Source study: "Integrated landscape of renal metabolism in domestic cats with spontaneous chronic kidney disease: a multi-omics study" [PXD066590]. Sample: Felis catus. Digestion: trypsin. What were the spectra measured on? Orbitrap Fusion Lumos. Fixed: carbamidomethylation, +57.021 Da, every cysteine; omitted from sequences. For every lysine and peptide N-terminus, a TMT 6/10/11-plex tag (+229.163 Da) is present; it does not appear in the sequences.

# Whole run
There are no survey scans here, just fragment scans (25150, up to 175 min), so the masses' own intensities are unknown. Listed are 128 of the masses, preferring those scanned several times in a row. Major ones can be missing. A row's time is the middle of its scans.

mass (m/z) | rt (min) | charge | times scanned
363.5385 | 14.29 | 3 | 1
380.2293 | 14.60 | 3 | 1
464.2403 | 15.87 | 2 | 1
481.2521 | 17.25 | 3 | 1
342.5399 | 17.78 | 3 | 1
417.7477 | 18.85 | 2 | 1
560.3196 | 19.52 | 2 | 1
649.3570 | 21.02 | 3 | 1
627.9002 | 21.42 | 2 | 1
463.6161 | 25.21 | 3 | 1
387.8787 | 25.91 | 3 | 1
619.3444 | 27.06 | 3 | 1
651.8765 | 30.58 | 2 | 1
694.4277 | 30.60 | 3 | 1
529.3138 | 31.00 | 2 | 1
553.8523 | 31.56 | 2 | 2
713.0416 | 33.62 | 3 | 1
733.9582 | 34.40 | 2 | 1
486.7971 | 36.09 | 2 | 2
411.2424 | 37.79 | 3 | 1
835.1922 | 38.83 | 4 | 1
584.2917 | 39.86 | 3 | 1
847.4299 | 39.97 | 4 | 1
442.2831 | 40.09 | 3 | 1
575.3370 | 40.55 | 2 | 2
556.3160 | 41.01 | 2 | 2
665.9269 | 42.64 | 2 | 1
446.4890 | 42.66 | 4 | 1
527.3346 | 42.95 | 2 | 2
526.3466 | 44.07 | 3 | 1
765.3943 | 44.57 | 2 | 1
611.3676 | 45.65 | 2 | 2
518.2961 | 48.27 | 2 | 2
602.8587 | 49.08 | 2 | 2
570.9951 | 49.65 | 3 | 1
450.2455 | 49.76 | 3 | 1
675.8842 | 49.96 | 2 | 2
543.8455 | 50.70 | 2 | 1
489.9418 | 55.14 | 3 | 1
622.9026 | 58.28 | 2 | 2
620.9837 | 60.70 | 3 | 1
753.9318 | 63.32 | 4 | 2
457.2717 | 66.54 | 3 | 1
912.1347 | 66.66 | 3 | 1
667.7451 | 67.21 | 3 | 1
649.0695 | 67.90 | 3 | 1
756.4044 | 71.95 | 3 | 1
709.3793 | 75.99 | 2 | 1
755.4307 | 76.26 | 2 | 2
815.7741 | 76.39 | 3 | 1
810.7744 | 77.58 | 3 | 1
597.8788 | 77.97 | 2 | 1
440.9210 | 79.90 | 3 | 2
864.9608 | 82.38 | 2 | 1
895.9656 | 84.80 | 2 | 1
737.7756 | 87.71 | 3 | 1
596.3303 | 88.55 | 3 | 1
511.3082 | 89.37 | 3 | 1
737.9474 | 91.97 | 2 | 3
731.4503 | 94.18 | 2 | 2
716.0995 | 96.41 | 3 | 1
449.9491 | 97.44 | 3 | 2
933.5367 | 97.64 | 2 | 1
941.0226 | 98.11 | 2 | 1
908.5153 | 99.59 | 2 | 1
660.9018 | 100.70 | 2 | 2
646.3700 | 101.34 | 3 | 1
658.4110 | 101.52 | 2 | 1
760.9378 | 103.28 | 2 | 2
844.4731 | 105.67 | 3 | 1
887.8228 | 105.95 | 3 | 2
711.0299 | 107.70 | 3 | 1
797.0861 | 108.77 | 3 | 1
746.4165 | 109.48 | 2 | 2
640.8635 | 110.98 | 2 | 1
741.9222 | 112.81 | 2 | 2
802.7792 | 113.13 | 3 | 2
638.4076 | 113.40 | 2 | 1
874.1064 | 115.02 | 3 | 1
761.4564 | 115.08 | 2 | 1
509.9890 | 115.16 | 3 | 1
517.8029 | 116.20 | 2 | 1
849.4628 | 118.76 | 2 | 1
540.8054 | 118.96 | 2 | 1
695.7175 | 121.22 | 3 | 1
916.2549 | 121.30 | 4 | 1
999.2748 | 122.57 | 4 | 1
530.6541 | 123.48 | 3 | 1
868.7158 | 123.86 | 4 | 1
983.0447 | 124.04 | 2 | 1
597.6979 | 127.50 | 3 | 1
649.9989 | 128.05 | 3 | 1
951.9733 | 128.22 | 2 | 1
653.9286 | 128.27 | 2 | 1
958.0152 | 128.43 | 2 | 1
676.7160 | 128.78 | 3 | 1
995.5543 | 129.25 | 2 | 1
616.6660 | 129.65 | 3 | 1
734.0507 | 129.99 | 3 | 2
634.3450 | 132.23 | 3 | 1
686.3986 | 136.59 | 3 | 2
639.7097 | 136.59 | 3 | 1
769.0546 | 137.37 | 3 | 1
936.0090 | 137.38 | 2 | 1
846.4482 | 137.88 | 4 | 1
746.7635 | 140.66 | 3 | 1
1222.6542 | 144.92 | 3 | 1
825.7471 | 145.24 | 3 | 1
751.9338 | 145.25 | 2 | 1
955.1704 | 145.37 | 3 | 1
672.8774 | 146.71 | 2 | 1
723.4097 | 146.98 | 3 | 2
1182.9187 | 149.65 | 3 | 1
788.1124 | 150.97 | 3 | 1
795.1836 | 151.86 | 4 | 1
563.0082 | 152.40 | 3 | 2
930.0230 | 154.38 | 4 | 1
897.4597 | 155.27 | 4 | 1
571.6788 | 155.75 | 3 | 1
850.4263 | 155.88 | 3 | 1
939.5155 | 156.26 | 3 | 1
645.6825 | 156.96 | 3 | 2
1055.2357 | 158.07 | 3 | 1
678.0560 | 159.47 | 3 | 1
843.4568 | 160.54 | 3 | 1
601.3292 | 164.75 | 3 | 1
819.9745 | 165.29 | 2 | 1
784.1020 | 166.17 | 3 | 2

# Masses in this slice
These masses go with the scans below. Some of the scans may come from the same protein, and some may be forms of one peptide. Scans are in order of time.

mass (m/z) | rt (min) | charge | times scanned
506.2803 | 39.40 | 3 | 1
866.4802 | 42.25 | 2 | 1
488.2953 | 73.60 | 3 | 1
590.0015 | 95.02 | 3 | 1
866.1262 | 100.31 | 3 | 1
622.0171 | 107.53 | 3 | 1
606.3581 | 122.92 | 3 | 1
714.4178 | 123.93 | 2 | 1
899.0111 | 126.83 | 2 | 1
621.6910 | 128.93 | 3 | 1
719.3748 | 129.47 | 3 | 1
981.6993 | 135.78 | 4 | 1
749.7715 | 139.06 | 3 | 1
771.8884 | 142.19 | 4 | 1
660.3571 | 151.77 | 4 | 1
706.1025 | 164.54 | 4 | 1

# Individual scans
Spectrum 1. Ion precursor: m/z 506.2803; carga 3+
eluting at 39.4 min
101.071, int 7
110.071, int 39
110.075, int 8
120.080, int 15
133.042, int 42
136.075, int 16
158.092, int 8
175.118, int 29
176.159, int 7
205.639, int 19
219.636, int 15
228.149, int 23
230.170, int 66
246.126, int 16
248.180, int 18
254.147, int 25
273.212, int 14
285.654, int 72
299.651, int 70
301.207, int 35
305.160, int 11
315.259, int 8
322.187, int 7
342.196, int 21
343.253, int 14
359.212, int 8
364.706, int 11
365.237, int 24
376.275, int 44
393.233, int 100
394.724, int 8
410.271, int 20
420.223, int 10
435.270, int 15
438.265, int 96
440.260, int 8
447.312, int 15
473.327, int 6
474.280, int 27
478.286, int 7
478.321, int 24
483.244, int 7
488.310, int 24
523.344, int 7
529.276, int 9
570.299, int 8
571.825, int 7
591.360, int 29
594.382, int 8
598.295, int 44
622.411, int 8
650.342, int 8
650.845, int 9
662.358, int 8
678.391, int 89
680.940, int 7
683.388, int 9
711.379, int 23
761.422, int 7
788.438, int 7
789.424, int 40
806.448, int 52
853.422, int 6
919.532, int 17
Proposed sequence: AHCLQSGVLFR
Reliability: near certain, 99%
Source protein: Calpain-1 catalytic subunit (IARS1, A0ABI7ZY33)
Matched peaks:
101.071, int 7 [imm. Q]
110.071, int 39 [imm. H]
110.075, int 8 [none]
120.080, int 15 [imm. F]
133.042, int 42 [imm. C(cam)]
136.075, int 16 [none]
158.092, int 8 [y1-NH3]
175.118, int 29 [y1]
176.159, int 7 [none]
205.639, int 19 [none]
219.636, int 15 [b2^2]
228.149, int 23 [none]
230.170, int 66 [tag ion]
246.126, int 16 [none]
248.180, int 18 [none]
254.147, int 25 [none]
273.212, int 14 [a1]
285.654, int 72 [none]
299.651, int 70 [b3^2]
301.207, int 35 [b1]
305.160, int 11 [y2-NH3]
315.259, int 8 [none]
322.187, int 7 [y2]
342.196, int 21 [none]
343.253, int 14 [none]
359.212, int 8 [none]
364.706, int 11 [none]
365.237, int 24 [none]
376.275, int 44 [none]
393.233, int 100 [none]
394.724, int 8 [y7-H2O^2]
410.271, int 20 [a2]
420.223, int 10 [b5^2]
435.270, int 15 [y3]
438.265, int 96 [b2]
440.260, int 8 [none]
447.312, int 15 [none]
473.327, int 6 [none]
474.280, int 27 [none]
478.286, int 7 [none]
478.321, int 24 [none]
483.244, int 7 [b7-H2O^2]
488.310, int 24 [none]
523.344, int 7 [none]
529.276, int 9 [none]
570.299, int 8 [a3]
571.825, int 7 [none]
591.360, int 29 [y5]
594.382, int 8 [none]
598.295, int 44 [b3]
622.411, int 8 [none]
650.342, int 8 [none]
650.845, int 9 [none]
662.358, int 8 [none]
678.391, int 89 [y6]
680.940, int 7 [none]
683.388, int 9 [a4]
711.379, int 23 [b4]
761.422, int 7 [none]
788.438, int 7 [y7-H2O]
789.424, int 40 [y7-NH3]
806.448, int 52 [y7]
853.422, int 6 [none]
919.532, int 17 [y8]

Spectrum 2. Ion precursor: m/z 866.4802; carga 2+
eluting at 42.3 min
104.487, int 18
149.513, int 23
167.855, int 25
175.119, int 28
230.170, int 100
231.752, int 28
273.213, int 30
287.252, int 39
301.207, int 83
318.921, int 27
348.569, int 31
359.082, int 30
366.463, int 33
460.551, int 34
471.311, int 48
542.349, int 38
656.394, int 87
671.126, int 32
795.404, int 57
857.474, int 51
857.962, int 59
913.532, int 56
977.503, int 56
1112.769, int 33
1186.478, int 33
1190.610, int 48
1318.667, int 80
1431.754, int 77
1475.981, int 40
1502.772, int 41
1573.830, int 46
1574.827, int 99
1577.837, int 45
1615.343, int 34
Proposed sequence: ALGANVASTTNQSLR
Reliability: near certain, 99%
Source protein: RAN binding protein 2 (RANBP2, A0ABI7W1R7)
Matched peaks:
104.487, int 18 [none]
149.513, int 23 [none]
167.855, int 25 [none]
175.119, int 28 [y1]
230.170, int 100 [tag ion]
231.752, int 28 [none]
273.213, int 30 [a1]
287.252, int 39 [none]
301.207, int 83 [b1]
318.921, int 27 [none]
348.569, int 31 [none]
359.082, int 30 [none]
366.463, int 33 [none]
460.551, int 34 [none]
471.311, int 48 [b3]
542.349, int 38 [b4]
656.394, int 87 [b5]
671.126, int 32 [none]
795.404, int 57 [none]
857.474, int 51 [precursor-H2O^2]
857.962, int 59 [precursor-NH3^2]
913.532, int 56 [b8]
977.503, int 56 [y9]
1112.769, int 33 [none]
1186.478, int 33 [none]
1190.610, int 48 [y11]
1318.667, int 80 [y13]
1431.754, int 77 [y14]
1475.981, int 40 [none]
1502.772, int 41 [none]
1573.830, int 46 [none]
1574.827, int 99 [none]
1577.837, int 45 [none]
1615.343, int 34 [none]

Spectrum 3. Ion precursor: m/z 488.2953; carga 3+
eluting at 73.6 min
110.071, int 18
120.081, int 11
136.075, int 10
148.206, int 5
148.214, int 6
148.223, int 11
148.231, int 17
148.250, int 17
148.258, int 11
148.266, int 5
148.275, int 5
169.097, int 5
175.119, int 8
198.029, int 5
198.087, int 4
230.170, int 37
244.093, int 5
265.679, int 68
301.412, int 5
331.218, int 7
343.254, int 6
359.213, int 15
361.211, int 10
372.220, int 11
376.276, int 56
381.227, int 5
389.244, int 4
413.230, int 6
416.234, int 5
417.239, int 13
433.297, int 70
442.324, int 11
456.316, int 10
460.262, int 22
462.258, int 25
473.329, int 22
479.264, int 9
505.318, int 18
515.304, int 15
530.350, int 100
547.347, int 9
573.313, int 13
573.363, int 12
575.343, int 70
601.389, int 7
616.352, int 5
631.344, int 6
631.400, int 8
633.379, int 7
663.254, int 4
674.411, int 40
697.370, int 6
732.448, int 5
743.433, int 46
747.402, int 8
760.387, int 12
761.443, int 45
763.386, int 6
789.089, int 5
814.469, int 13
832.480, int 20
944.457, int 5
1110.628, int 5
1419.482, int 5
Proposed sequence: MTLVSATPGK
Reliability: near certain, 99%
Source protein: Thioesterase domain-containing protein (ACOT13, A0ABI7ZDU6)
Matched peaks:
110.071, int 18 [none]
120.081, int 11 [none]
136.075, int 10 [none]
148.206, int 5 [none]
148.214, int 6 [none]
148.223, int 11 [none]
148.231, int 17 [none]
148.250, int 17 [none]
148.258, int 11 [none]
148.266, int 5 [none]
148.275, int 5 [none]
169.097, int 5 [none]
175.119, int 8 [none]
198.029, int 5 [none]
198.087, int 4 [none]
230.170, int 37 [tag ion]
244.093, int 5 [none]
265.679, int 68 [y3^2]
301.412, int 5 [none]
331.218, int 7 [none]
343.254, int 6 [none]
359.213, int 15 [none]
361.211, int 10 [b1]
372.220, int 11 [none]
376.276, int 56 [y1]
381.227, int 5 [none]
389.244, int 4 [none]
413.230, int 6 [none]
416.234, int 5 [none]
417.239, int 13 [none]
433.297, int 70 [y2]
442.324, int 11 [none]
456.316, int 10 [none]
460.262, int 22 [none]
462.258, int 25 [b2]
473.329, int 22 [none]
479.264, int 9 [none]
505.318, int 18 [none]
515.304, int 15 [none]
530.350, int 100 [y3]
547.347, int 9 [a3]
573.313, int 13 [none]
573.363, int 12 [none]
575.343, int 70 [b3]
601.389, int 7 [none]
616.352, int 5 [none]
631.344, int 6 [none]
631.400, int 8 [y4]
633.379, int 7 [none]
663.254, int 4 [none]
674.411, int 40 [b4]
697.370, int 6 [none]
732.448, int 5 [none]
743.433, int 46 [b5-H2O]
747.402, int 8 [none]
760.387, int 12 [none]
761.443, int 45 [b5]
763.386, int 6 [none]
789.089, int 5 [none]
814.469, int 13 [b6-H2O]
832.480, int 20 [b6]
944.457, int 5 [none]
1110.628, int 5 [none]
1419.482, int 5 [none]

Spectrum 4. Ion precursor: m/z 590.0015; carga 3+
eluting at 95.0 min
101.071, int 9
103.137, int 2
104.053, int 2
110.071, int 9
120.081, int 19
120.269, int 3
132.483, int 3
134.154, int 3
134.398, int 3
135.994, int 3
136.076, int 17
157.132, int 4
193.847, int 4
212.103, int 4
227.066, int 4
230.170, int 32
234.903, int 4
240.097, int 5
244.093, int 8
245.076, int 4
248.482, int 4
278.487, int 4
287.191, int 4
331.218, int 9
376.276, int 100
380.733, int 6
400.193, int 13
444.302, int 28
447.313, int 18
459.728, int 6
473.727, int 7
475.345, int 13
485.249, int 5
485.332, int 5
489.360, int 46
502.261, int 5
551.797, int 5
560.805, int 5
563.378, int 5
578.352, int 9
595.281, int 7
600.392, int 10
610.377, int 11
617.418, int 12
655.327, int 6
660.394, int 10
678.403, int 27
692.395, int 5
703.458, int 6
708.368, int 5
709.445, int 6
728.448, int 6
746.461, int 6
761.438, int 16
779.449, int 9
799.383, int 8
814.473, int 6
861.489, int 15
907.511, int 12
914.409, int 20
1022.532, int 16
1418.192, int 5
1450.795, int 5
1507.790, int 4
Proposed sequence: TIFSTQDEQLK
Reliability: near certain, 99%
Source protein: Phytanoyl-CoA dioxygenase domain-containing protein 1 (PHYHD1, A0ABI8AJ49)
Matched peaks:
101.071, int 9 [imm. Q]
103.137, int 2 [none]
104.053, int 2 [none]
110.071, int 9 [none]
120.081, int 19 [imm. F]
120.269, int 3 [none]
132.483, int 3 [none]
134.154, int 3 [none]
134.398, int 3 [none]
135.994, int 3 [none]
136.076, int 17 [none]
157.132, int 4 [none]
193.847, int 4 [none]
212.103, int 4 [none]
227.066, int 4 [internal-DE-H2O]
230.170, int 32 [tag ion]
234.903, int 4 [none]
240.097, int 5 [none]
244.093, int 8 [internal-QD]
245.076, int 4 [internal-DE]
248.482, int 4 [none]
278.487, int 4 [none]
287.191, int 4 [none]
331.218, int 9 [b1]
376.276, int 100 [y1]
380.733, int 6 [none]
400.193, int 13 [none]
444.302, int 28 [b2]
447.313, int 18 [none]
459.728, int 6 [none]
473.727, int 7 [none]
475.345, int 13 [none]
485.249, int 5 [none]
485.332, int 5 [none]
489.360, int 46 [y2]
502.261, int 5 [none]
551.797, int 5 [none]
560.805, int 5 [none]
563.378, int 5 [a3]
578.352, int 9 [none]
595.281, int 7 [none]
600.392, int 10 [y3-NH3]
610.377, int 11 [none]
617.418, int 12 [y3]
655.327, int 6 [none]
660.394, int 10 [b4-H2O]
678.403, int 27 [b4]
692.395, int 5 [none]
703.458, int 6 [none]
708.368, int 5 [none]
709.445, int 6 [none]
728.448, int 6 [y4-H2O]
746.461, int 6 [y4]
761.438, int 16 [b5-H2O]
779.449, int 9 [b5]
799.383, int 8 [none]
814.473, int 6 [none]
861.489, int 15 [y5]
907.511, int 12 [b6]
914.409, int 20 [none]
1022.532, int 16 [b7]
1418.192, int 5 [none]
1450.795, int 5 [none]
1507.790, int 4 [none]

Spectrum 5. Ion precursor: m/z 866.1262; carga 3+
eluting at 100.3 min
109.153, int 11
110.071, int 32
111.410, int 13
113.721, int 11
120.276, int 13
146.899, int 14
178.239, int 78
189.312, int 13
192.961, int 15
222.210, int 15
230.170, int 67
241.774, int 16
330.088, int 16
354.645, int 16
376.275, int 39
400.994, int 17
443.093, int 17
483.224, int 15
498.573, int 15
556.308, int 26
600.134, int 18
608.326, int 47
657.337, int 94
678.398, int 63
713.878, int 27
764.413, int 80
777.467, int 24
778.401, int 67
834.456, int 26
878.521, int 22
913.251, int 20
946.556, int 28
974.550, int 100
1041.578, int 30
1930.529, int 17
Proposed sequence: GAYSVGPLHSDLEYTVSSQK
Reliability: near certain, 99%
Source protein: Prealbumin-like fold domain-containing protein (A0ABI7XG29)
Matched peaks:
109.153, int 11 [none]
110.071, int 32 [imm. H]
111.410, int 13 [none]
113.721, int 11 [none]
120.276, int 13 [none]
146.899, int 14 [none]
178.239, int 78 [none]
189.312, int 13 [none]
192.961, int 15 [none]
222.210, int 15 [none]
230.170, int 67 [tag ion]
241.774, int 16 [none]
330.088, int 16 [none]
354.645, int 16 [none]
376.275, int 39 [y1]
400.994, int 17 [none]
443.093, int 17 [none]
483.224, int 15 [none]
498.573, int 15 [none]
556.308, int 26 [b9^2]
600.134, int 18 [none]
608.326, int 47 [b4]
657.337, int 94 [b11^2]
678.398, int 63 [y4]
713.878, int 27 [b12^2]
764.413, int 80 [b6]
777.467, int 24 [y5]
778.401, int 67 [b13^2]
834.456, int 26 [none]
878.521, int 22 [y6]
913.251, int 20 [none]
946.556, int 28 [a8]
974.550, int 100 [b8]
1041.578, int 30 [y7]
1930.529, int 17 [none]

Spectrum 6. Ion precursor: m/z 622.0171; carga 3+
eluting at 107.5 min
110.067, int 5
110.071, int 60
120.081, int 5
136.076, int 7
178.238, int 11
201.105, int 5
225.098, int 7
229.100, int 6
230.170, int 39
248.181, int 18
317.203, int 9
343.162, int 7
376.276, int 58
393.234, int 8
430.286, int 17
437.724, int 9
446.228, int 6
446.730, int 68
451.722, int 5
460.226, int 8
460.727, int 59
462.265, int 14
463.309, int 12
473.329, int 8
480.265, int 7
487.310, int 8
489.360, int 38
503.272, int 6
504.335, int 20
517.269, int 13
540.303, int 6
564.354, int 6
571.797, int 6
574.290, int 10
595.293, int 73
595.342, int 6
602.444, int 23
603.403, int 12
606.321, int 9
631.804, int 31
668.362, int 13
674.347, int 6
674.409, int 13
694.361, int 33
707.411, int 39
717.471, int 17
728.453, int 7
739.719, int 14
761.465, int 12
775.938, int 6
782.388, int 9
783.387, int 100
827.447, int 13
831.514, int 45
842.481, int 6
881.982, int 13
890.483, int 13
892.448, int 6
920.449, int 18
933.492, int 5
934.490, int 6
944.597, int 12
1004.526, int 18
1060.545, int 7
Proposed sequence: YFQDHINDIIK
Reliability: near certain, 99%
Source protein: IQ motif containing GTPase activating protein 1 (IQGAP1, A0ABI7Y4J9)
Matched peaks:
110.067, int 5 [none]
110.071, int 60 [imm. H]
120.081, int 5 [imm. F]
136.076, int 7 [imm. Y]
178.238, int 11 [none]
201.105, int 5 [none]
225.098, int 7 [none]
229.100, int 6 [none]
230.170, int 39 [tag ion]
248.181, int 18 [none]
317.203, int 9 [none]
343.162, int 7 [internal-IND]
376.276, int 58 [y1]
393.234, int 8 [b1]
430.286, int 17 [none]
437.724, int 9 [none]
446.228, int 6 [none]
446.730, int 68 [none]
451.722, int 5 [b5-H2O^2]
460.226, int 8 [none]
460.727, int 59 [b5^2]
462.265, int 14 [none]
463.309, int 12 [none]
473.329, int 8 [none]
480.265, int 7 [none]
487.310, int 8 [none]
489.360, int 38 [y2]
503.272, int 6 [none]
504.335, int 20 [none]
517.269, int 13 [b6^2]
540.303, int 6 [b2]
564.354, int 6 [none]
571.797, int 6 [none]
574.290, int 10 [b7^2]
595.293, int 73 [none]
595.342, int 6 [none]
602.444, int 23 [y3]
603.403, int 12 [none]
606.321, int 9 [none]
631.804, int 31 [b8^2]
668.362, int 13 [b3]
674.347, int 6 [none]
674.409, int 13 [none]
694.361, int 33 [none]
707.411, int 39 [none]
717.471, int 17 [y4]
728.453, int 7 [none]
739.719, int 14 [none]
761.465, int 12 [none]
775.938, int 6 [none]
782.388, int 9 [none]
783.387, int 100 [b4]
827.447, int 13 [none]
831.514, int 45 [y5]
842.481, int 6 [none]
881.982, int 13 [none]
890.483, int 13 [none]
892.448, int 6 [a5]
920.449, int 18 [b5]
933.492, int 5 [none]
934.490, int 6 [none]
944.597, int 12 [y6]
1004.526, int 18 [none]
1060.545, int 7 [none]

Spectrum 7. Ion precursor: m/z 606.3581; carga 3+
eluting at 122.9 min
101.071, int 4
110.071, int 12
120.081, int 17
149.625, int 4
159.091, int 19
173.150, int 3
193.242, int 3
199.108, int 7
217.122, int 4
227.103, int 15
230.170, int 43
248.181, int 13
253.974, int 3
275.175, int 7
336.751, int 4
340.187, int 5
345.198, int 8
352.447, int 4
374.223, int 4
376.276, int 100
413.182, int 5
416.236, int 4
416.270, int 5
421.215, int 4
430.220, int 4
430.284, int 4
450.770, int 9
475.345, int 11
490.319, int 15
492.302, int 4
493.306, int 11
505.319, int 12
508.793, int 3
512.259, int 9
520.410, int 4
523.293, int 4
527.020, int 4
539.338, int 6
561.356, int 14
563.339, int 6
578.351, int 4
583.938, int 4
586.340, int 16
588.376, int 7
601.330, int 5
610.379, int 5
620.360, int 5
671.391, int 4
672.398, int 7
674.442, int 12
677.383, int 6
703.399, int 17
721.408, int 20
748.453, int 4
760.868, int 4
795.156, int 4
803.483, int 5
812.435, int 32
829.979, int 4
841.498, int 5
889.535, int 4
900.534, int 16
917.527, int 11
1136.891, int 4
Proposed sequence: SVFGTPVPELANK
Reliability: near certain, 99%
Source protein: RAN binding protein 2 (RANBP2, A0ABI7W1R7)
Matched peaks:
101.071, int 4 [none]
110.071, int 12 [none]
120.081, int 17 [imm. F]
149.625, int 4 [none]
159.091, int 19 [none]
173.150, int 3 [none]
193.242, int 3 [none]
199.108, int 7 [internal-TP]
217.122, int 4 [none]
227.103, int 15 [internal-PE]
230.170, int 43 [tag ion]
248.181, int 13 [none]
253.974, int 3 [none]
275.175, int 7 [none]
336.751, int 4 [none]
340.187, int 5 [internal-PEL]
345.198, int 8 [none]
352.447, int 4 [none]
374.223, int 4 [none]
376.276, int 100 [y1]
413.182, int 5 [none]
416.236, int 4 [none]
416.270, int 5 [b2]
421.215, int 4 [none]
430.220, int 4 [none]
430.284, int 4 [none]
450.770, int 9 [y6^2]
475.345, int 11 [none]
490.319, int 15 [y2]
492.302, int 4 [none]
493.306, int 11 [none]
505.319, int 12 [none]
508.793, int 3 [none]
512.259, int 9 [none]
520.410, int 4 [none]
523.293, int 4 [none]
527.020, int 4 [none]
539.338, int 6 [none]
561.356, int 14 [y3]
563.339, int 6 [b3]
578.351, int 4 [none]
583.938, int 4 [none]
586.340, int 16 [none]
588.376, int 7 [none]
601.330, int 5 [none]
610.379, int 5 [none]
620.360, int 5 [b4]
671.391, int 4 [none]
672.398, int 7 [none]
674.442, int 12 [y4]
677.383, int 6 [none]
703.399, int 17 [b5-H2O]
721.408, int 20 [b5]
748.453, int 4 [none]
760.868, int 4 [none]
795.156, int 4 [none]
803.483, int 5 [y5]
812.435, int 32 [none]
829.979, int 4 [none]
841.498, int 5 [none]
889.535, int 4 [a7]
900.534, int 16 [y6]
917.527, int 11 [b7]
1136.891, int 4 [none]

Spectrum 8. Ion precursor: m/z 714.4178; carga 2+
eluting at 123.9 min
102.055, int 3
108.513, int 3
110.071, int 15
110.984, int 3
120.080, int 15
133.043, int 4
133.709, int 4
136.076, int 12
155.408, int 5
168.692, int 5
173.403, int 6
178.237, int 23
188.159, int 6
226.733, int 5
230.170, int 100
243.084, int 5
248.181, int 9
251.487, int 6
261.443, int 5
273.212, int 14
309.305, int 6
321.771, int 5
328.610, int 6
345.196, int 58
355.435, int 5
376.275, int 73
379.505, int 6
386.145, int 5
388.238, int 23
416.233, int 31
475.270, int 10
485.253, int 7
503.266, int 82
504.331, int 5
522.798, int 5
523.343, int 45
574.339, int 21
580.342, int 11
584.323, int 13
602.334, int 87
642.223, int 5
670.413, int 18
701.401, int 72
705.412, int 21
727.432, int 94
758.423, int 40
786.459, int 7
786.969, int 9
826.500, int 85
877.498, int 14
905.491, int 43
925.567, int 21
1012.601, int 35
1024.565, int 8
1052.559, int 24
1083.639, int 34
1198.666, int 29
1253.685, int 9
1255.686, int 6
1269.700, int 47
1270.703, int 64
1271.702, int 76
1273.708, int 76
Proposed sequence: DASVVGFFK
Reliability: near certain, 99%
Source protein: Protein disulfide-isomerase (PDIA3, A0ABI8ACP4)
Matched peaks:
102.055, int 3 [none]
108.513, int 3 [none]
110.071, int 15 [none]
110.984, int 3 [none]
120.080, int 15 [imm. F]
133.043, int 4 [none]
133.709, int 4 [none]
136.076, int 12 [none]
155.408, int 5 [none]
168.692, int 5 [none]
173.403, int 6 [none]
178.237, int 23 [none]
188.159, int 6 [none]
226.733, int 5 [none]
230.170, int 100 [tag ion]
243.084, int 5 [none]
248.181, int 9 [none]
251.487, int 6 [none]
261.443, int 5 [none]
273.212, int 14 [none]
309.305, int 6 [none]
321.771, int 5 [none]
328.610, int 6 [none]
345.196, int 58 [b1]
355.435, int 5 [none]
376.275, int 73 [y1]
379.505, int 6 [none]
386.145, int 5 [none]
388.238, int 23 [a2]
416.233, int 31 [b2]
475.270, int 10 [a3]
485.253, int 7 [b3-H2O]
503.266, int 82 [b3]
504.331, int 5 [none]
522.798, int 5 [none]
523.343, int 45 [y2]
574.339, int 21 [a4]
580.342, int 11 [none]
584.323, int 13 [b4-H2O]
602.334, int 87 [b4]
642.223, int 5 [none]
670.413, int 18 [y3]
701.401, int 72 [b5]
705.412, int 21 [precursor-H2O^2]
727.432, int 94 [y4]
758.423, int 40 [b6]
786.459, int 7 [none]
786.969, int 9 [none]
826.500, int 85 [y5]
877.498, int 14 [a7]
905.491, int 43 [b7]
925.567, int 21 [y6]
1012.601, int 35 [y7]
1024.565, int 8 [a8]
1052.559, int 24 [b8]
1083.639, int 34 [y8]
1198.666, int 29 [none]
1253.685, int 9 [none]
1255.686, int 6 [none]
1269.700, int 47 [none]
1270.703, int 64 [none]
1271.702, int 76 [none]
1273.708, int 76 [none]

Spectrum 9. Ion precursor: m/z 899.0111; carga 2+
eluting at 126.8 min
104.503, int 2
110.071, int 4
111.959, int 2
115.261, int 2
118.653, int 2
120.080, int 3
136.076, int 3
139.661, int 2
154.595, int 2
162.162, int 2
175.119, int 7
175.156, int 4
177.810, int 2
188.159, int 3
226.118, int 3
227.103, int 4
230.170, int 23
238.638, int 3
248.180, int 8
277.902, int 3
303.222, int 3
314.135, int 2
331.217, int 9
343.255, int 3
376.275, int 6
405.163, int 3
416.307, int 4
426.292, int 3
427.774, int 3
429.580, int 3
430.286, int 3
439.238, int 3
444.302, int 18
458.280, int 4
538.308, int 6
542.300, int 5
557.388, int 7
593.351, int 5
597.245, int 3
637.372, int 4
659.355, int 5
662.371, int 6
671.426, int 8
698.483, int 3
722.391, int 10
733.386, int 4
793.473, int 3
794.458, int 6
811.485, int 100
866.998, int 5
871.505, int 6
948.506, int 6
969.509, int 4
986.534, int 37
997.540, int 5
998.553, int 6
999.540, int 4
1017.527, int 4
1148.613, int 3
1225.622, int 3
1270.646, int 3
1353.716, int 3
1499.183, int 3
Proposed sequence: TLINAEDPPMIVVR
Reliability: near certain, 99%
Source protein: IQ motif containing GTPase activating protein 1 (IQGAP1, A0ABI7Y4J9)
Matched peaks:
104.503, int 2 [none]
110.071, int 4 [none]
111.959, int 2 [none]
115.261, int 2 [none]
118.653, int 2 [none]
120.080, int 3 [none]
136.076, int 3 [none]
139.661, int 2 [none]
154.595, int 2 [none]
162.162, int 2 [none]
175.119, int 7 [y1]
175.156, int 4 [none]
177.810, int 2 [none]
188.159, int 3 [none]
226.118, int 3 [none]
227.103, int 4 [none]
230.170, int 23 [tag ion]
238.638, int 3 [none]
248.180, int 8 [none]
277.902, int 3 [none]
303.222, int 3 [a1]
314.135, int 2 [none]
331.217, int 9 [b1]
343.255, int 3 [none]
376.275, int 6 [none]
405.163, int 3 [none]
416.307, int 4 [a2]
426.292, int 3 [b2-H2O]
427.774, int 3 [none]
429.580, int 3 [none]
430.286, int 3 [none]
439.238, int 3 [internal-PPMI]
444.302, int 18 [b2]
458.280, int 4 [none]
538.308, int 6 [internal-PPMIV]
542.300, int 5 [none]
557.388, int 7 [b3]
593.351, int 5 [none]
597.245, int 3 [none]
637.372, int 4 [internal-PPMIVV]
659.355, int 5 [none]
662.371, int 6 [none]
671.426, int 8 [b4]
698.483, int 3 [none]
722.391, int 10 [none]
733.386, int 4 [none]
793.473, int 3 [none]
794.458, int 6 [y7-NH3]
811.485, int 100 [y7]
866.998, int 5 [none]
871.505, int 6 [b6]
948.506, int 6 [none]
969.509, int 4 [b7-NH3]
986.534, int 37 [b7]
997.540, int 5 [none]
998.553, int 6 [none]
999.540, int 4 [none]
1017.527, int 4 [none]
1148.613, int 3 [none]
1225.622, int 3 [none]
1270.646, int 3 [none]
1353.716, int 3 [y12]
1499.183, int 3 [none]

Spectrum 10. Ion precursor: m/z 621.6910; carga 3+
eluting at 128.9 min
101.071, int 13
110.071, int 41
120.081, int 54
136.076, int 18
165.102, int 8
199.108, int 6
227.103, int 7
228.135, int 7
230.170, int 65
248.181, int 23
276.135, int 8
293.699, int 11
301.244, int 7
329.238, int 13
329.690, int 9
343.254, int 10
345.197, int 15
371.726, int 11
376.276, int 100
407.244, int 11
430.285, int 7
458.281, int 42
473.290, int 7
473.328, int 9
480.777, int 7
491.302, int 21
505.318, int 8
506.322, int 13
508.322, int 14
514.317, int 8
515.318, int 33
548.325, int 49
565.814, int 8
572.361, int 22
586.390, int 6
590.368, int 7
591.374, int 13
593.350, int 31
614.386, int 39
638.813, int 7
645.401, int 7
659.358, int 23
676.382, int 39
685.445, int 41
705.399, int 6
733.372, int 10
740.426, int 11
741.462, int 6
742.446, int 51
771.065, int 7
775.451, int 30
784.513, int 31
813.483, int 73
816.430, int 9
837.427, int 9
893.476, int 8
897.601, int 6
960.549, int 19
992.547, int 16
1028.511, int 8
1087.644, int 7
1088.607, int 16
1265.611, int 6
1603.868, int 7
Proposed sequence: VWVQAFQVQGDK
Reliability: near certain, 99%
Source protein: Lysosome-associated membrane glycoprotein 1 (LAMP1, A0ABI8A9Y9)
Matched peaks:
101.071, int 13 [imm. Q]
110.071, int 41 [none]
120.081, int 54 [imm. F]
136.076, int 18 [none]
165.102, int 8 [none]
199.108, int 6 [none]
227.103, int 7 [none]
228.135, int 7 [internal-VQ]
230.170, int 65 [tag ion]
248.181, int 23 [none]
276.135, int 8 [internal-FQ]
293.699, int 11 [none]
301.244, int 7 [a1]
329.238, int 13 [b1]
329.690, int 9 [y4-H2O^2]
343.254, int 10 [none]
345.197, int 15 [none]
371.726, int 11 [none]
376.276, int 100 [y1]
407.244, int 11 [none]
430.285, int 7 [none]
458.281, int 42 [none]
473.290, int 7 [y2-H2O]
473.328, int 9 [none]
480.777, int 7 [none]
491.302, int 21 [y2]
505.318, int 8 [none]
506.322, int 13 [none]
508.322, int 14 [none]
514.317, int 8 [none]
515.318, int 33 [b2]
548.325, int 49 [y3]
565.814, int 8 [none]
572.361, int 22 [none]
586.390, int 6 [a3]
590.368, int 7 [none]
591.374, int 13 [none]
593.350, int 31 [none]
614.386, int 39 [b3]
638.813, int 7 [none]
645.401, int 7 [none]
659.358, int 23 [y4-NH3]
676.382, int 39 [y4]
685.445, int 41 [none]
705.399, int 6 [none]
733.372, int 10 [none]
740.426, int 11 [none]
741.462, int 6 [none]
742.446, int 51 [b4]
771.065, int 7 [none]
775.451, int 30 [y5]
784.513, int 31 [none]
813.483, int 73 [b5]
816.430, int 9 [none]
837.427, int 9 [none]
893.476, int 8 [none]
897.601, int 6 [none]
960.549, int 19 [b6]
992.547, int 16 [none]
1028.511, int 8 [none]
1087.644, int 7 [none]
1088.607, int 16 [b7]
1265.611, int 6 [none]
1603.868, int 7 [none]

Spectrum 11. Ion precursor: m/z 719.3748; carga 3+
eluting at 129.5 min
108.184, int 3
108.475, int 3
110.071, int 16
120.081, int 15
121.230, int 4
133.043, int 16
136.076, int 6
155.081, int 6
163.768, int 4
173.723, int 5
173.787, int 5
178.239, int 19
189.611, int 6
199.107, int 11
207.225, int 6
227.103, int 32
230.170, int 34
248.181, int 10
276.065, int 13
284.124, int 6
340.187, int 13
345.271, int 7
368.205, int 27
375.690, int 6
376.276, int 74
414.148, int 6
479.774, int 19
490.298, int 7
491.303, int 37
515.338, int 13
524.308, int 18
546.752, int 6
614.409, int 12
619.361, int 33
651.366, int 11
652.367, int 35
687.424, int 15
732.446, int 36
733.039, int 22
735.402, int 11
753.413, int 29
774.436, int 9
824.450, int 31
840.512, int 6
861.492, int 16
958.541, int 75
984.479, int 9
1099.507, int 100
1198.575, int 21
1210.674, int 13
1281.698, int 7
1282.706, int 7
Proposed sequence: FFQTACDVPELQDK
Reliability: near certain, 99%
Source protein: IQ motif containing GTPase activating protein 1 (IQGAP1, A0ABI7Y4J9)
Matched peaks:
108.184, int 3 [none]
108.475, int 3 [none]
110.071, int 16 [none]
120.081, int 15 [imm. F]
121.230, int 4 [none]
133.043, int 16 [imm. C(cam)]
136.076, int 6 [none]
155.081, int 6 [none]
163.768, int 4 [none]
173.723, int 5 [none]
173.787, int 5 [none]
178.239, int 19 [none]
189.611, int 6 [none]
199.107, int 11 [internal-PE-CO]
207.225, int 6 [none]
227.103, int 32 [internal-PE]
230.170, int 34 [tag ion]
248.181, int 10 [none]
276.065, int 13 [internal-CD]
284.124, int 6 [none]
340.187, int 13 [internal-PEL]
345.271, int 7 [none]
368.205, int 27 [none]
375.690, int 6 [none]
376.276, int 74 [y1]
414.148, int 6 [none]
479.774, int 19 [y6^2]
490.298, int 7 [none]
491.303, int 37 [y2]
515.338, int 13 [none]
524.308, int 18 [b2]
546.752, int 6 [none]
614.409, int 12 [none]
619.361, int 33 [y3]
651.366, int 11 [none]
652.367, int 35 [b3]
687.424, int 15 [none]
732.446, int 36 [y4]
733.039, int 22 [none]
735.402, int 11 [b4-H2O]
753.413, int 29 [b4]
774.436, int 9 [none]
824.450, int 31 [b5]
840.512, int 6 [none]
861.492, int 16 [y5]
958.541, int 75 [y6]
984.479, int 9 [b6]
1099.507, int 100 [b7]
1198.575, int 21 [b8]
1210.674, int 13 [none]
1281.698, int 7 [none]
1282.706, int 7 [none]

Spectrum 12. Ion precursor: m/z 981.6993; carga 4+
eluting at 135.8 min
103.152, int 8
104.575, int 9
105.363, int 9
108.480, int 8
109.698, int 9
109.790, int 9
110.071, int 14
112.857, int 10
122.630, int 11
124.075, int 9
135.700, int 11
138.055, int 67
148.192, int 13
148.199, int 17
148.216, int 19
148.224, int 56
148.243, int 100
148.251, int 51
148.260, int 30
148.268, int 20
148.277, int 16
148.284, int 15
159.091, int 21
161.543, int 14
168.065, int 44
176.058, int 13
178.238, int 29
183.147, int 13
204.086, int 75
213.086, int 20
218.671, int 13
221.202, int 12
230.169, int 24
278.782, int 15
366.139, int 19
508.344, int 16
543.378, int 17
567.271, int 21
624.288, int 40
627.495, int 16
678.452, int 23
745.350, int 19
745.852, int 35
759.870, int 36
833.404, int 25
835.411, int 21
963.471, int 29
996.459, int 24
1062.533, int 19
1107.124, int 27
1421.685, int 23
Proposed sequence: GGYYYYHNLETQEGGWEEPPDFVQNSMQLSR
Reliability: very likely, 90%
Source protein: IQ motif containing GTPase activating protein 1 (IQGAP1, A0ABI7Y4J9)
Matched peaks:
103.152, int 8 [none]
104.575, int 9 [none]
105.363, int 9 [none]
108.480, int 8 [none]
109.698, int 9 [none]
109.790, int 9 [none]
110.071, int 14 [imm. H]
112.857, int 10 [none]
122.630, int 11 [none]
124.075, int 9 [none]
135.700, int 11 [none]
138.055, int 67 [none]
148.192, int 13 [none]
148.199, int 17 [none]
148.216, int 19 [none]
148.224, int 56 [none]
148.243, int 100 [none]
148.251, int 51 [none]
148.260, int 30 [none]
148.268, int 20 [none]
148.277, int 16 [none]
148.284, int 15 [none]
159.091, int 21 [imm. W]
161.543, int 14 [none]
168.065, int 44 [none]
176.058, int 13 [none]
178.238, int 29 [none]
183.147, int 13 [none]
204.086, int 75 [none]
213.086, int 20 [none]
218.671, int 13 [none]
221.202, int 12 [none]
230.169, int 24 [tag ion]
278.782, int 15 [none]
366.139, int 19 [none]
508.344, int 16 [none]
543.378, int 17 [none]
567.271, int 21 [b7^2]
624.288, int 40 [b8^2]
627.495, int 16 [none]
678.452, int 23 [none]
745.350, int 19 [b10^2]
745.852, int 35 [b10^2+i]
759.870, int 36 [y13^2]
833.404, int 25 [b5]
835.411, int 21 [y7]
963.471, int 29 [y8]
996.459, int 24 [b6]
1062.533, int 19 [y9]
1107.124, int 27 [none]
1421.685, int 23 [y12]

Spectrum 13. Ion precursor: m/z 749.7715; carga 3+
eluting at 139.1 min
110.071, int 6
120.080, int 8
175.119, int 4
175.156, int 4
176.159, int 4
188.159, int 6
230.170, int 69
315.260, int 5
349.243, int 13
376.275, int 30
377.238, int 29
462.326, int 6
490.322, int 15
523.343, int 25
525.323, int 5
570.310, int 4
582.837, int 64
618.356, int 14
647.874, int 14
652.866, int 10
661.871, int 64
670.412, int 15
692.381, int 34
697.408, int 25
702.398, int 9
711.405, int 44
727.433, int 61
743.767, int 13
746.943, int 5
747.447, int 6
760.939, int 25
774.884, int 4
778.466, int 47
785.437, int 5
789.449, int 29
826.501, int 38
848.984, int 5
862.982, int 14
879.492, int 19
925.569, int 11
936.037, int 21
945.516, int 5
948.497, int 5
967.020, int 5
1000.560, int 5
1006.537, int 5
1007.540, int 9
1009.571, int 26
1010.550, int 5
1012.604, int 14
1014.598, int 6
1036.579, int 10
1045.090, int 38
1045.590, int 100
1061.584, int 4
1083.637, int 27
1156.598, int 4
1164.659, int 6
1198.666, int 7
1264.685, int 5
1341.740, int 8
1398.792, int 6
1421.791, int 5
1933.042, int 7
Against scan 8, the neutral mass is about 819.47 Da heavier. The peaks in common include that scan's y1, y2, y3, y4, y5, y6, y7 and y8. Moved by the same mass: that scan's b1 to 1164.66 (b6 here), b4 to 1421.79 (b9 here).
Proposed sequence: FISDKDASVVGFFK
Reliability: near certain, 99%
Source protein: Protein disulfide-isomerase (PDIA3, A0ABI8ACP4)
Matched peaks:
110.071, int 6 [none]
120.080, int 8 [imm. F]
175.119, int 4 [none]
175.156, int 4 [none]
176.159, int 4 [none]
188.159, int 6 [none]
230.170, int 69 [tag ion]
315.260, int 5 [none]
349.243, int 13 [a1]
376.275, int 30 [y1]
377.238, int 29 [b1]
462.326, int 6 [a2]
490.322, int 15 [b2]
523.343, int 25 [y2]
525.323, int 5 [b5^2]
570.310, int 4 [none]
582.837, int 64 [b6^2]
618.356, int 14 [b7^2]
647.874, int 14 [none]
652.866, int 10 [b8-H2O^2]
661.871, int 64 [b8^2]
670.412, int 15 [y3]
692.381, int 34 [b4]
697.408, int 25 [none]
702.398, int 9 [b9-H2O^2]
711.405, int 44 [b9^2]
727.433, int 61 [y4]
743.767, int 13 [precursor-H2O^3]
746.943, int 5 [none]
747.447, int 6 [none]
760.939, int 25 [b10^2]
774.884, int 4 [none]
778.466, int 47 [y10^2]
785.437, int 5 [none]
789.449, int 29 [b11^2]
826.501, int 38 [y5]
848.984, int 5 [none]
862.982, int 14 [b12^2]
879.492, int 19 [y12^2]
925.569, int 11 [y6]
936.037, int 21 [y13^2]
945.516, int 5 [none]
948.497, int 5 [none]
967.020, int 5 [none]
1000.560, int 5 [none]
1006.537, int 5 [none]
1007.540, int 9 [none]
1009.571, int 26 [none]
1010.550, int 5 [none]
1012.604, int 14 [y7]
1014.598, int 6 [none]
1036.579, int 10 [none]
1045.090, int 38 [none]
1045.590, int 100 [none]
1061.584, int 4 [none]
1083.637, int 27 [y8]
1156.598, int 4 [none]
1164.659, int 6 [b6]
1198.666, int 7 [y9]
1264.685, int 5 [none]
1341.740, int 8 [none]
1398.792, int 6 [none]
1421.791, int 5 [b9]
1933.042, int 7 [none]

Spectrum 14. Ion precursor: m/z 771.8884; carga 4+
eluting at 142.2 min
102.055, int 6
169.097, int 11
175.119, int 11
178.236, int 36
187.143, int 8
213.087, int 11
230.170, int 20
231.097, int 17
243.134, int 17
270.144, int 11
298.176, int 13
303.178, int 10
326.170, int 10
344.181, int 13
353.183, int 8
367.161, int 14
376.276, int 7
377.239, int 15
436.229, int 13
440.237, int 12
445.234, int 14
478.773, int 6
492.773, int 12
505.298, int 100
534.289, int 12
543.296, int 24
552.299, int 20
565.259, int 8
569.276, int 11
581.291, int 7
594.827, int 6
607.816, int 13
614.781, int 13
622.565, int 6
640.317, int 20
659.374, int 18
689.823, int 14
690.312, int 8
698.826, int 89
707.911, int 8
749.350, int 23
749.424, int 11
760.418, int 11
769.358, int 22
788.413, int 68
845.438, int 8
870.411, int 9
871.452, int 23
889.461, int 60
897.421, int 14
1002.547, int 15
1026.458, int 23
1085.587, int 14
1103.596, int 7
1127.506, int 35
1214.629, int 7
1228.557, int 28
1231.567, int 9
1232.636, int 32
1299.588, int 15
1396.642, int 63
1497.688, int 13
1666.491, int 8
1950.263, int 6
Proposed sequence: FQPGETLTEILETPATTEQEAEHQR
Reliability: near certain, 99%
Source protein: IQ motif containing GTPase activating protein 1 (IQGAP1, A0ABI7Y4J9)
Matched peaks:
102.055, int 6 [imm. E]
169.097, int 11 [internal-PA]
175.119, int 11 [y1]
178.236, int 36 [none]
187.143, int 8 [none]
213.087, int 11 [internal-ET-H2O]
230.170, int 20 [tag ion]
231.097, int 17 [internal-ET]
243.134, int 17 [internal-EI]
270.144, int 11 [internal-TPA]
298.176, int 13 [none]
303.178, int 10 [y2]
326.170, int 10 [internal-ETL-H2O]
344.181, int 13 [internal-ETL]
353.183, int 8 [none]
367.161, int 14 [none]
376.276, int 7 [none]
377.239, int 15 [b1]
436.229, int 13 [none]
440.237, int 12 [y3]
445.234, int 14 [none]
478.773, int 6 [none]
492.773, int 12 [none]
505.298, int 100 [b2]
534.289, int 12 [none]
543.296, int 24 [none]
552.299, int 20 [none]
565.259, int 8 [none]
569.276, int 11 [y4]
581.291, int 7 [none]
594.827, int 6 [none]
607.816, int 13 [none]
614.781, int 13 [y10^2]
622.565, int 6 [none]
640.317, int 20 [y5]
659.374, int 18 [b4]
689.823, int 14 [y12-H2O^2]
690.312, int 8 [y12-NH3^2]
698.826, int 89 [y12^2]
707.911, int 8 [none]
749.350, int 23 [y13^2]
749.424, int 11 [none]
760.418, int 11 [a5]
769.358, int 22 [y6]
788.413, int 68 [b5]
845.438, int 8 [none]
870.411, int 9 [y15^2]
871.452, int 23 [b6-H2O]
889.461, int 60 [b6]
897.421, int 14 [y7]
1002.547, int 15 [b7]
1026.458, int 23 [y8]
1085.587, int 14 [b8-H2O]
1103.596, int 7 [b8]
1127.506, int 35 [y9]
1214.629, int 7 [b9-H2O]
1228.557, int 28 [y10]
1231.567, int 9 [none]
1232.636, int 32 [b9]
1299.588, int 15 [y11]
1396.642, int 63 [y12]
1497.688, int 13 [y13]
1666.491, int 8 [none]
1950.263, int 6 [none]

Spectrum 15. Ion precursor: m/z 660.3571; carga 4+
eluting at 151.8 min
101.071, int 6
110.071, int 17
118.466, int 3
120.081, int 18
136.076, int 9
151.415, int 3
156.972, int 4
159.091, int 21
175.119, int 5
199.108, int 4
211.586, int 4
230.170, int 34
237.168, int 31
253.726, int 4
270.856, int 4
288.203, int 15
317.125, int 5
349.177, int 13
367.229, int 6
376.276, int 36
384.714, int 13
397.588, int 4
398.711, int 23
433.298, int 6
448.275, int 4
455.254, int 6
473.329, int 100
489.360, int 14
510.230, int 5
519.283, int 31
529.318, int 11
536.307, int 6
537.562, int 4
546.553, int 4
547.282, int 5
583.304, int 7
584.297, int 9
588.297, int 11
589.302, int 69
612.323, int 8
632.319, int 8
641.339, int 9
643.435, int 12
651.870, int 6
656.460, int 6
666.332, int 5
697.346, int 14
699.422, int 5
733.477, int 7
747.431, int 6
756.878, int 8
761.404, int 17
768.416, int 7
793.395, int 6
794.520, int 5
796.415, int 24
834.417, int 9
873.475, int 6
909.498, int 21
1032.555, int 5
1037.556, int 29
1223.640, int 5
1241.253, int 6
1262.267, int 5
Proposed sequence: HTDNVIQWLNAMDDIGLPK
Reliability: near certain, 99%
Source protein: IQ motif containing GTPase activating protein 1 (IQGAP1, A0ABI7Y4J9)
Matched peaks:
101.071, int 6 [imm. Q]
110.071, int 17 [imm. H]
118.466, int 3 [none]
120.081, int 18 [none]
136.076, int 9 [none]
151.415, int 3 [none]
156.972, int 4 [none]
159.091, int 21 [imm. W]
175.119, int 5 [none]
199.108, int 4 [none]
211.586, int 4 [none]
230.170, int 34 [tag ion]
237.168, int 31 [y2^2]
253.726, int 4 [none]
270.856, int 4 [none]
288.203, int 15 [none]
317.125, int 5 [none]
349.177, int 13 [b4^2]
367.229, int 6 [b1]
376.276, int 36 [y1]
384.714, int 13 [none]
397.588, int 4 [none]
398.711, int 23 [b5^2]
433.298, int 6 [none]
448.275, int 4 [none]
455.254, int 6 [b6^2]
473.329, int 100 [y2]
489.360, int 14 [none]
510.230, int 5 [none]
519.283, int 31 [b7^2]
529.318, int 11 [none]
536.307, int 6 [none]
537.562, int 4 [none]
546.553, int 4 [none]
547.282, int 5 [none]
583.304, int 7 [b3]
584.297, int 9 [none]
588.297, int 11 [none]
589.302, int 69 [none]
612.323, int 8 [b8^2]
632.319, int 8 [none]
641.339, int 9 [none]
643.435, int 12 [y4]
651.870, int 6 [none]
656.460, int 6 [none]
666.332, int 5 [none]
697.346, int 14 [b4]
699.422, int 5 [none]
733.477, int 7 [none]
747.431, int 6 [none]
756.878, int 8 [none]
761.404, int 17 [b11^2]
768.416, int 7 [a5]
793.395, int 6 [none]
794.520, int 5 [none]
796.415, int 24 [b5]
834.417, int 9 [none]
873.475, int 6 [none]
909.498, int 21 [b6]
1032.555, int 5 [none]
1037.556, int 29 [b7]
1223.640, int 5 [b8]
1241.253, int 6 [none]
1262.267, int 5 [none]

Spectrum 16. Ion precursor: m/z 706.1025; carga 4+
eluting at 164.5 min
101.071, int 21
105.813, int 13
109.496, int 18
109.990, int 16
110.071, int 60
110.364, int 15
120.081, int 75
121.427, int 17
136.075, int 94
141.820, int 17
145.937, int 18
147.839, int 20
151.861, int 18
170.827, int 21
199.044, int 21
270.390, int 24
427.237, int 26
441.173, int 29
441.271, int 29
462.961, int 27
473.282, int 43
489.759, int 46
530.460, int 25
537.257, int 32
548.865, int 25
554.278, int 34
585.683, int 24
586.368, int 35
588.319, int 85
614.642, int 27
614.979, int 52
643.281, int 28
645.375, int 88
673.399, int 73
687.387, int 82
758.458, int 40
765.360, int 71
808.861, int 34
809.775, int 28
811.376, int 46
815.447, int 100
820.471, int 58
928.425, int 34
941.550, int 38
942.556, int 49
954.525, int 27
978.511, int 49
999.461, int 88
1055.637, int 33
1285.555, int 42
Proposed sequence: EQTVQYILTMVDDMLQENHQR isolated at M+1
Reliability: very likely, 90%
Source protein: V-type proton ATPase subunit H (ATP6V1H, A0ABI7XEG8)
Matched peaks:
101.071, int 21 [imm. Q]
105.813, int 13 [none]
109.496, int 18 [none]
109.990, int 16 [none]
110.071, int 60 [imm. H]
110.364, int 15 [none]
120.081, int 75 [none]
121.427, int 17 [none]
136.075, int 94 [imm. Y]
141.820, int 17 [none]
145.937, int 18 [none]
147.839, int 20 [none]
151.861, int 18 [none]
170.827, int 21 [none]
199.044, int 21 [none]
270.390, int 24 [none]
427.237, int 26 [none]
441.173, int 29 [none]
441.271, int 29 [none]
462.961, int 27 [none]
473.282, int 43 [none]
489.759, int 46 [none]
530.460, int 25 [none]
537.257, int 32 [y4-NH3]
548.865, int 25 [none]
554.278, int 34 [y4]
585.683, int 24 [none]
586.368, int 35 [none]
588.319, int 85 [b3]
614.642, int 27 [none]
614.979, int 52 [none]
643.281, int 28 [y10^2]
645.375, int 88 [none]
673.399, int 73 [none]
687.387, int 82 [b4]
758.458, int 40 [none]
765.360, int 71 [none]
808.861, int 34 [y13^2]
809.775, int 28 [none]
811.376, int 46 [y6]
815.447, int 100 [b5]
820.471, int 58 [none]
928.425, int 34 [none]
941.550, int 38 [none]
942.556, int 49 [none]
954.525, int 27 [none]
978.511, int 49 [b6]
999.461, int 88 [none]
1055.637, int 33 [none]
1285.555, int 42 [y10]

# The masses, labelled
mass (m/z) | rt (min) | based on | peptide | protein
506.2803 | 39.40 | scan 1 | AHCLQSGVLFR | IARS1
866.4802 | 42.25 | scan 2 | ALGANVASTTNQSLR | RANBP2
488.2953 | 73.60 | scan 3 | MTLVSATPGK | ACOT13
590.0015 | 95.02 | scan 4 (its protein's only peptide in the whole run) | TIFSTQDEQLK | PHYHD1 (rests on one peptide)
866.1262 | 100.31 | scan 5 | GAYSVGPLHSDLEYTVSSQK | Prealbumin-like fold domain-containing protein (A0ABI7XG29)
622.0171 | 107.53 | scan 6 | YFQDHINDIIK | IQGAP1
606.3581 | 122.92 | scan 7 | SVFGTPVPELANK | RANBP2
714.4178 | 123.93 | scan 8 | DASVVGFFK | PDIA3
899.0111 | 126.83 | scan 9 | TLINAEDPPMIVVR | IQGAP1
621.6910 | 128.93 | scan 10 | VWVQAFQVQGDK | LAMP1
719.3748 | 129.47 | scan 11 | FFQTACDVPELQDK | IQGAP1
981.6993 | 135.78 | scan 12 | GGYYYYHNLETQEGGWEEPPDFVQNSMQLSR | IQGAP1
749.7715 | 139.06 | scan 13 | FISDKDASVVGFFK | PDIA3
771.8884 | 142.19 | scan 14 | FQPGETLTEILETPATTEQEAEHQR | IQGAP1
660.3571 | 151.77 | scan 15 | HTDNVIQWLNAMDDIGLPK | IQGAP1
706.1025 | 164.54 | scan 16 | EQTVQYILTMVDDMLQENHQR isolated at M+1 | ATP6V1H

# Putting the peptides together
- Scans 2 and 7: 2 peptides of RAN binding protein 2 (RANBP2, A0ABI7W1R7). These scans cover residues 1136-1148 and 1303-1317 of its 3069 residues.
- Scans 6, 9, 11, 12, 14 and 15: 6 peptides of IQ motif containing GTPase activating protein 1 (IQGAP1, A0ABI7Y4J9). These scans cover residues 112-130, 692-722, 831-841, 857-870, 1265-1278 and 1398-1422 of its 1657 residues.
- Scans 8 and 13: 2 peptides of Protein disulfide-isomerase (PDIA3, A0ABI8ACP4). These scans cover residues 148-161 of its 505 residues.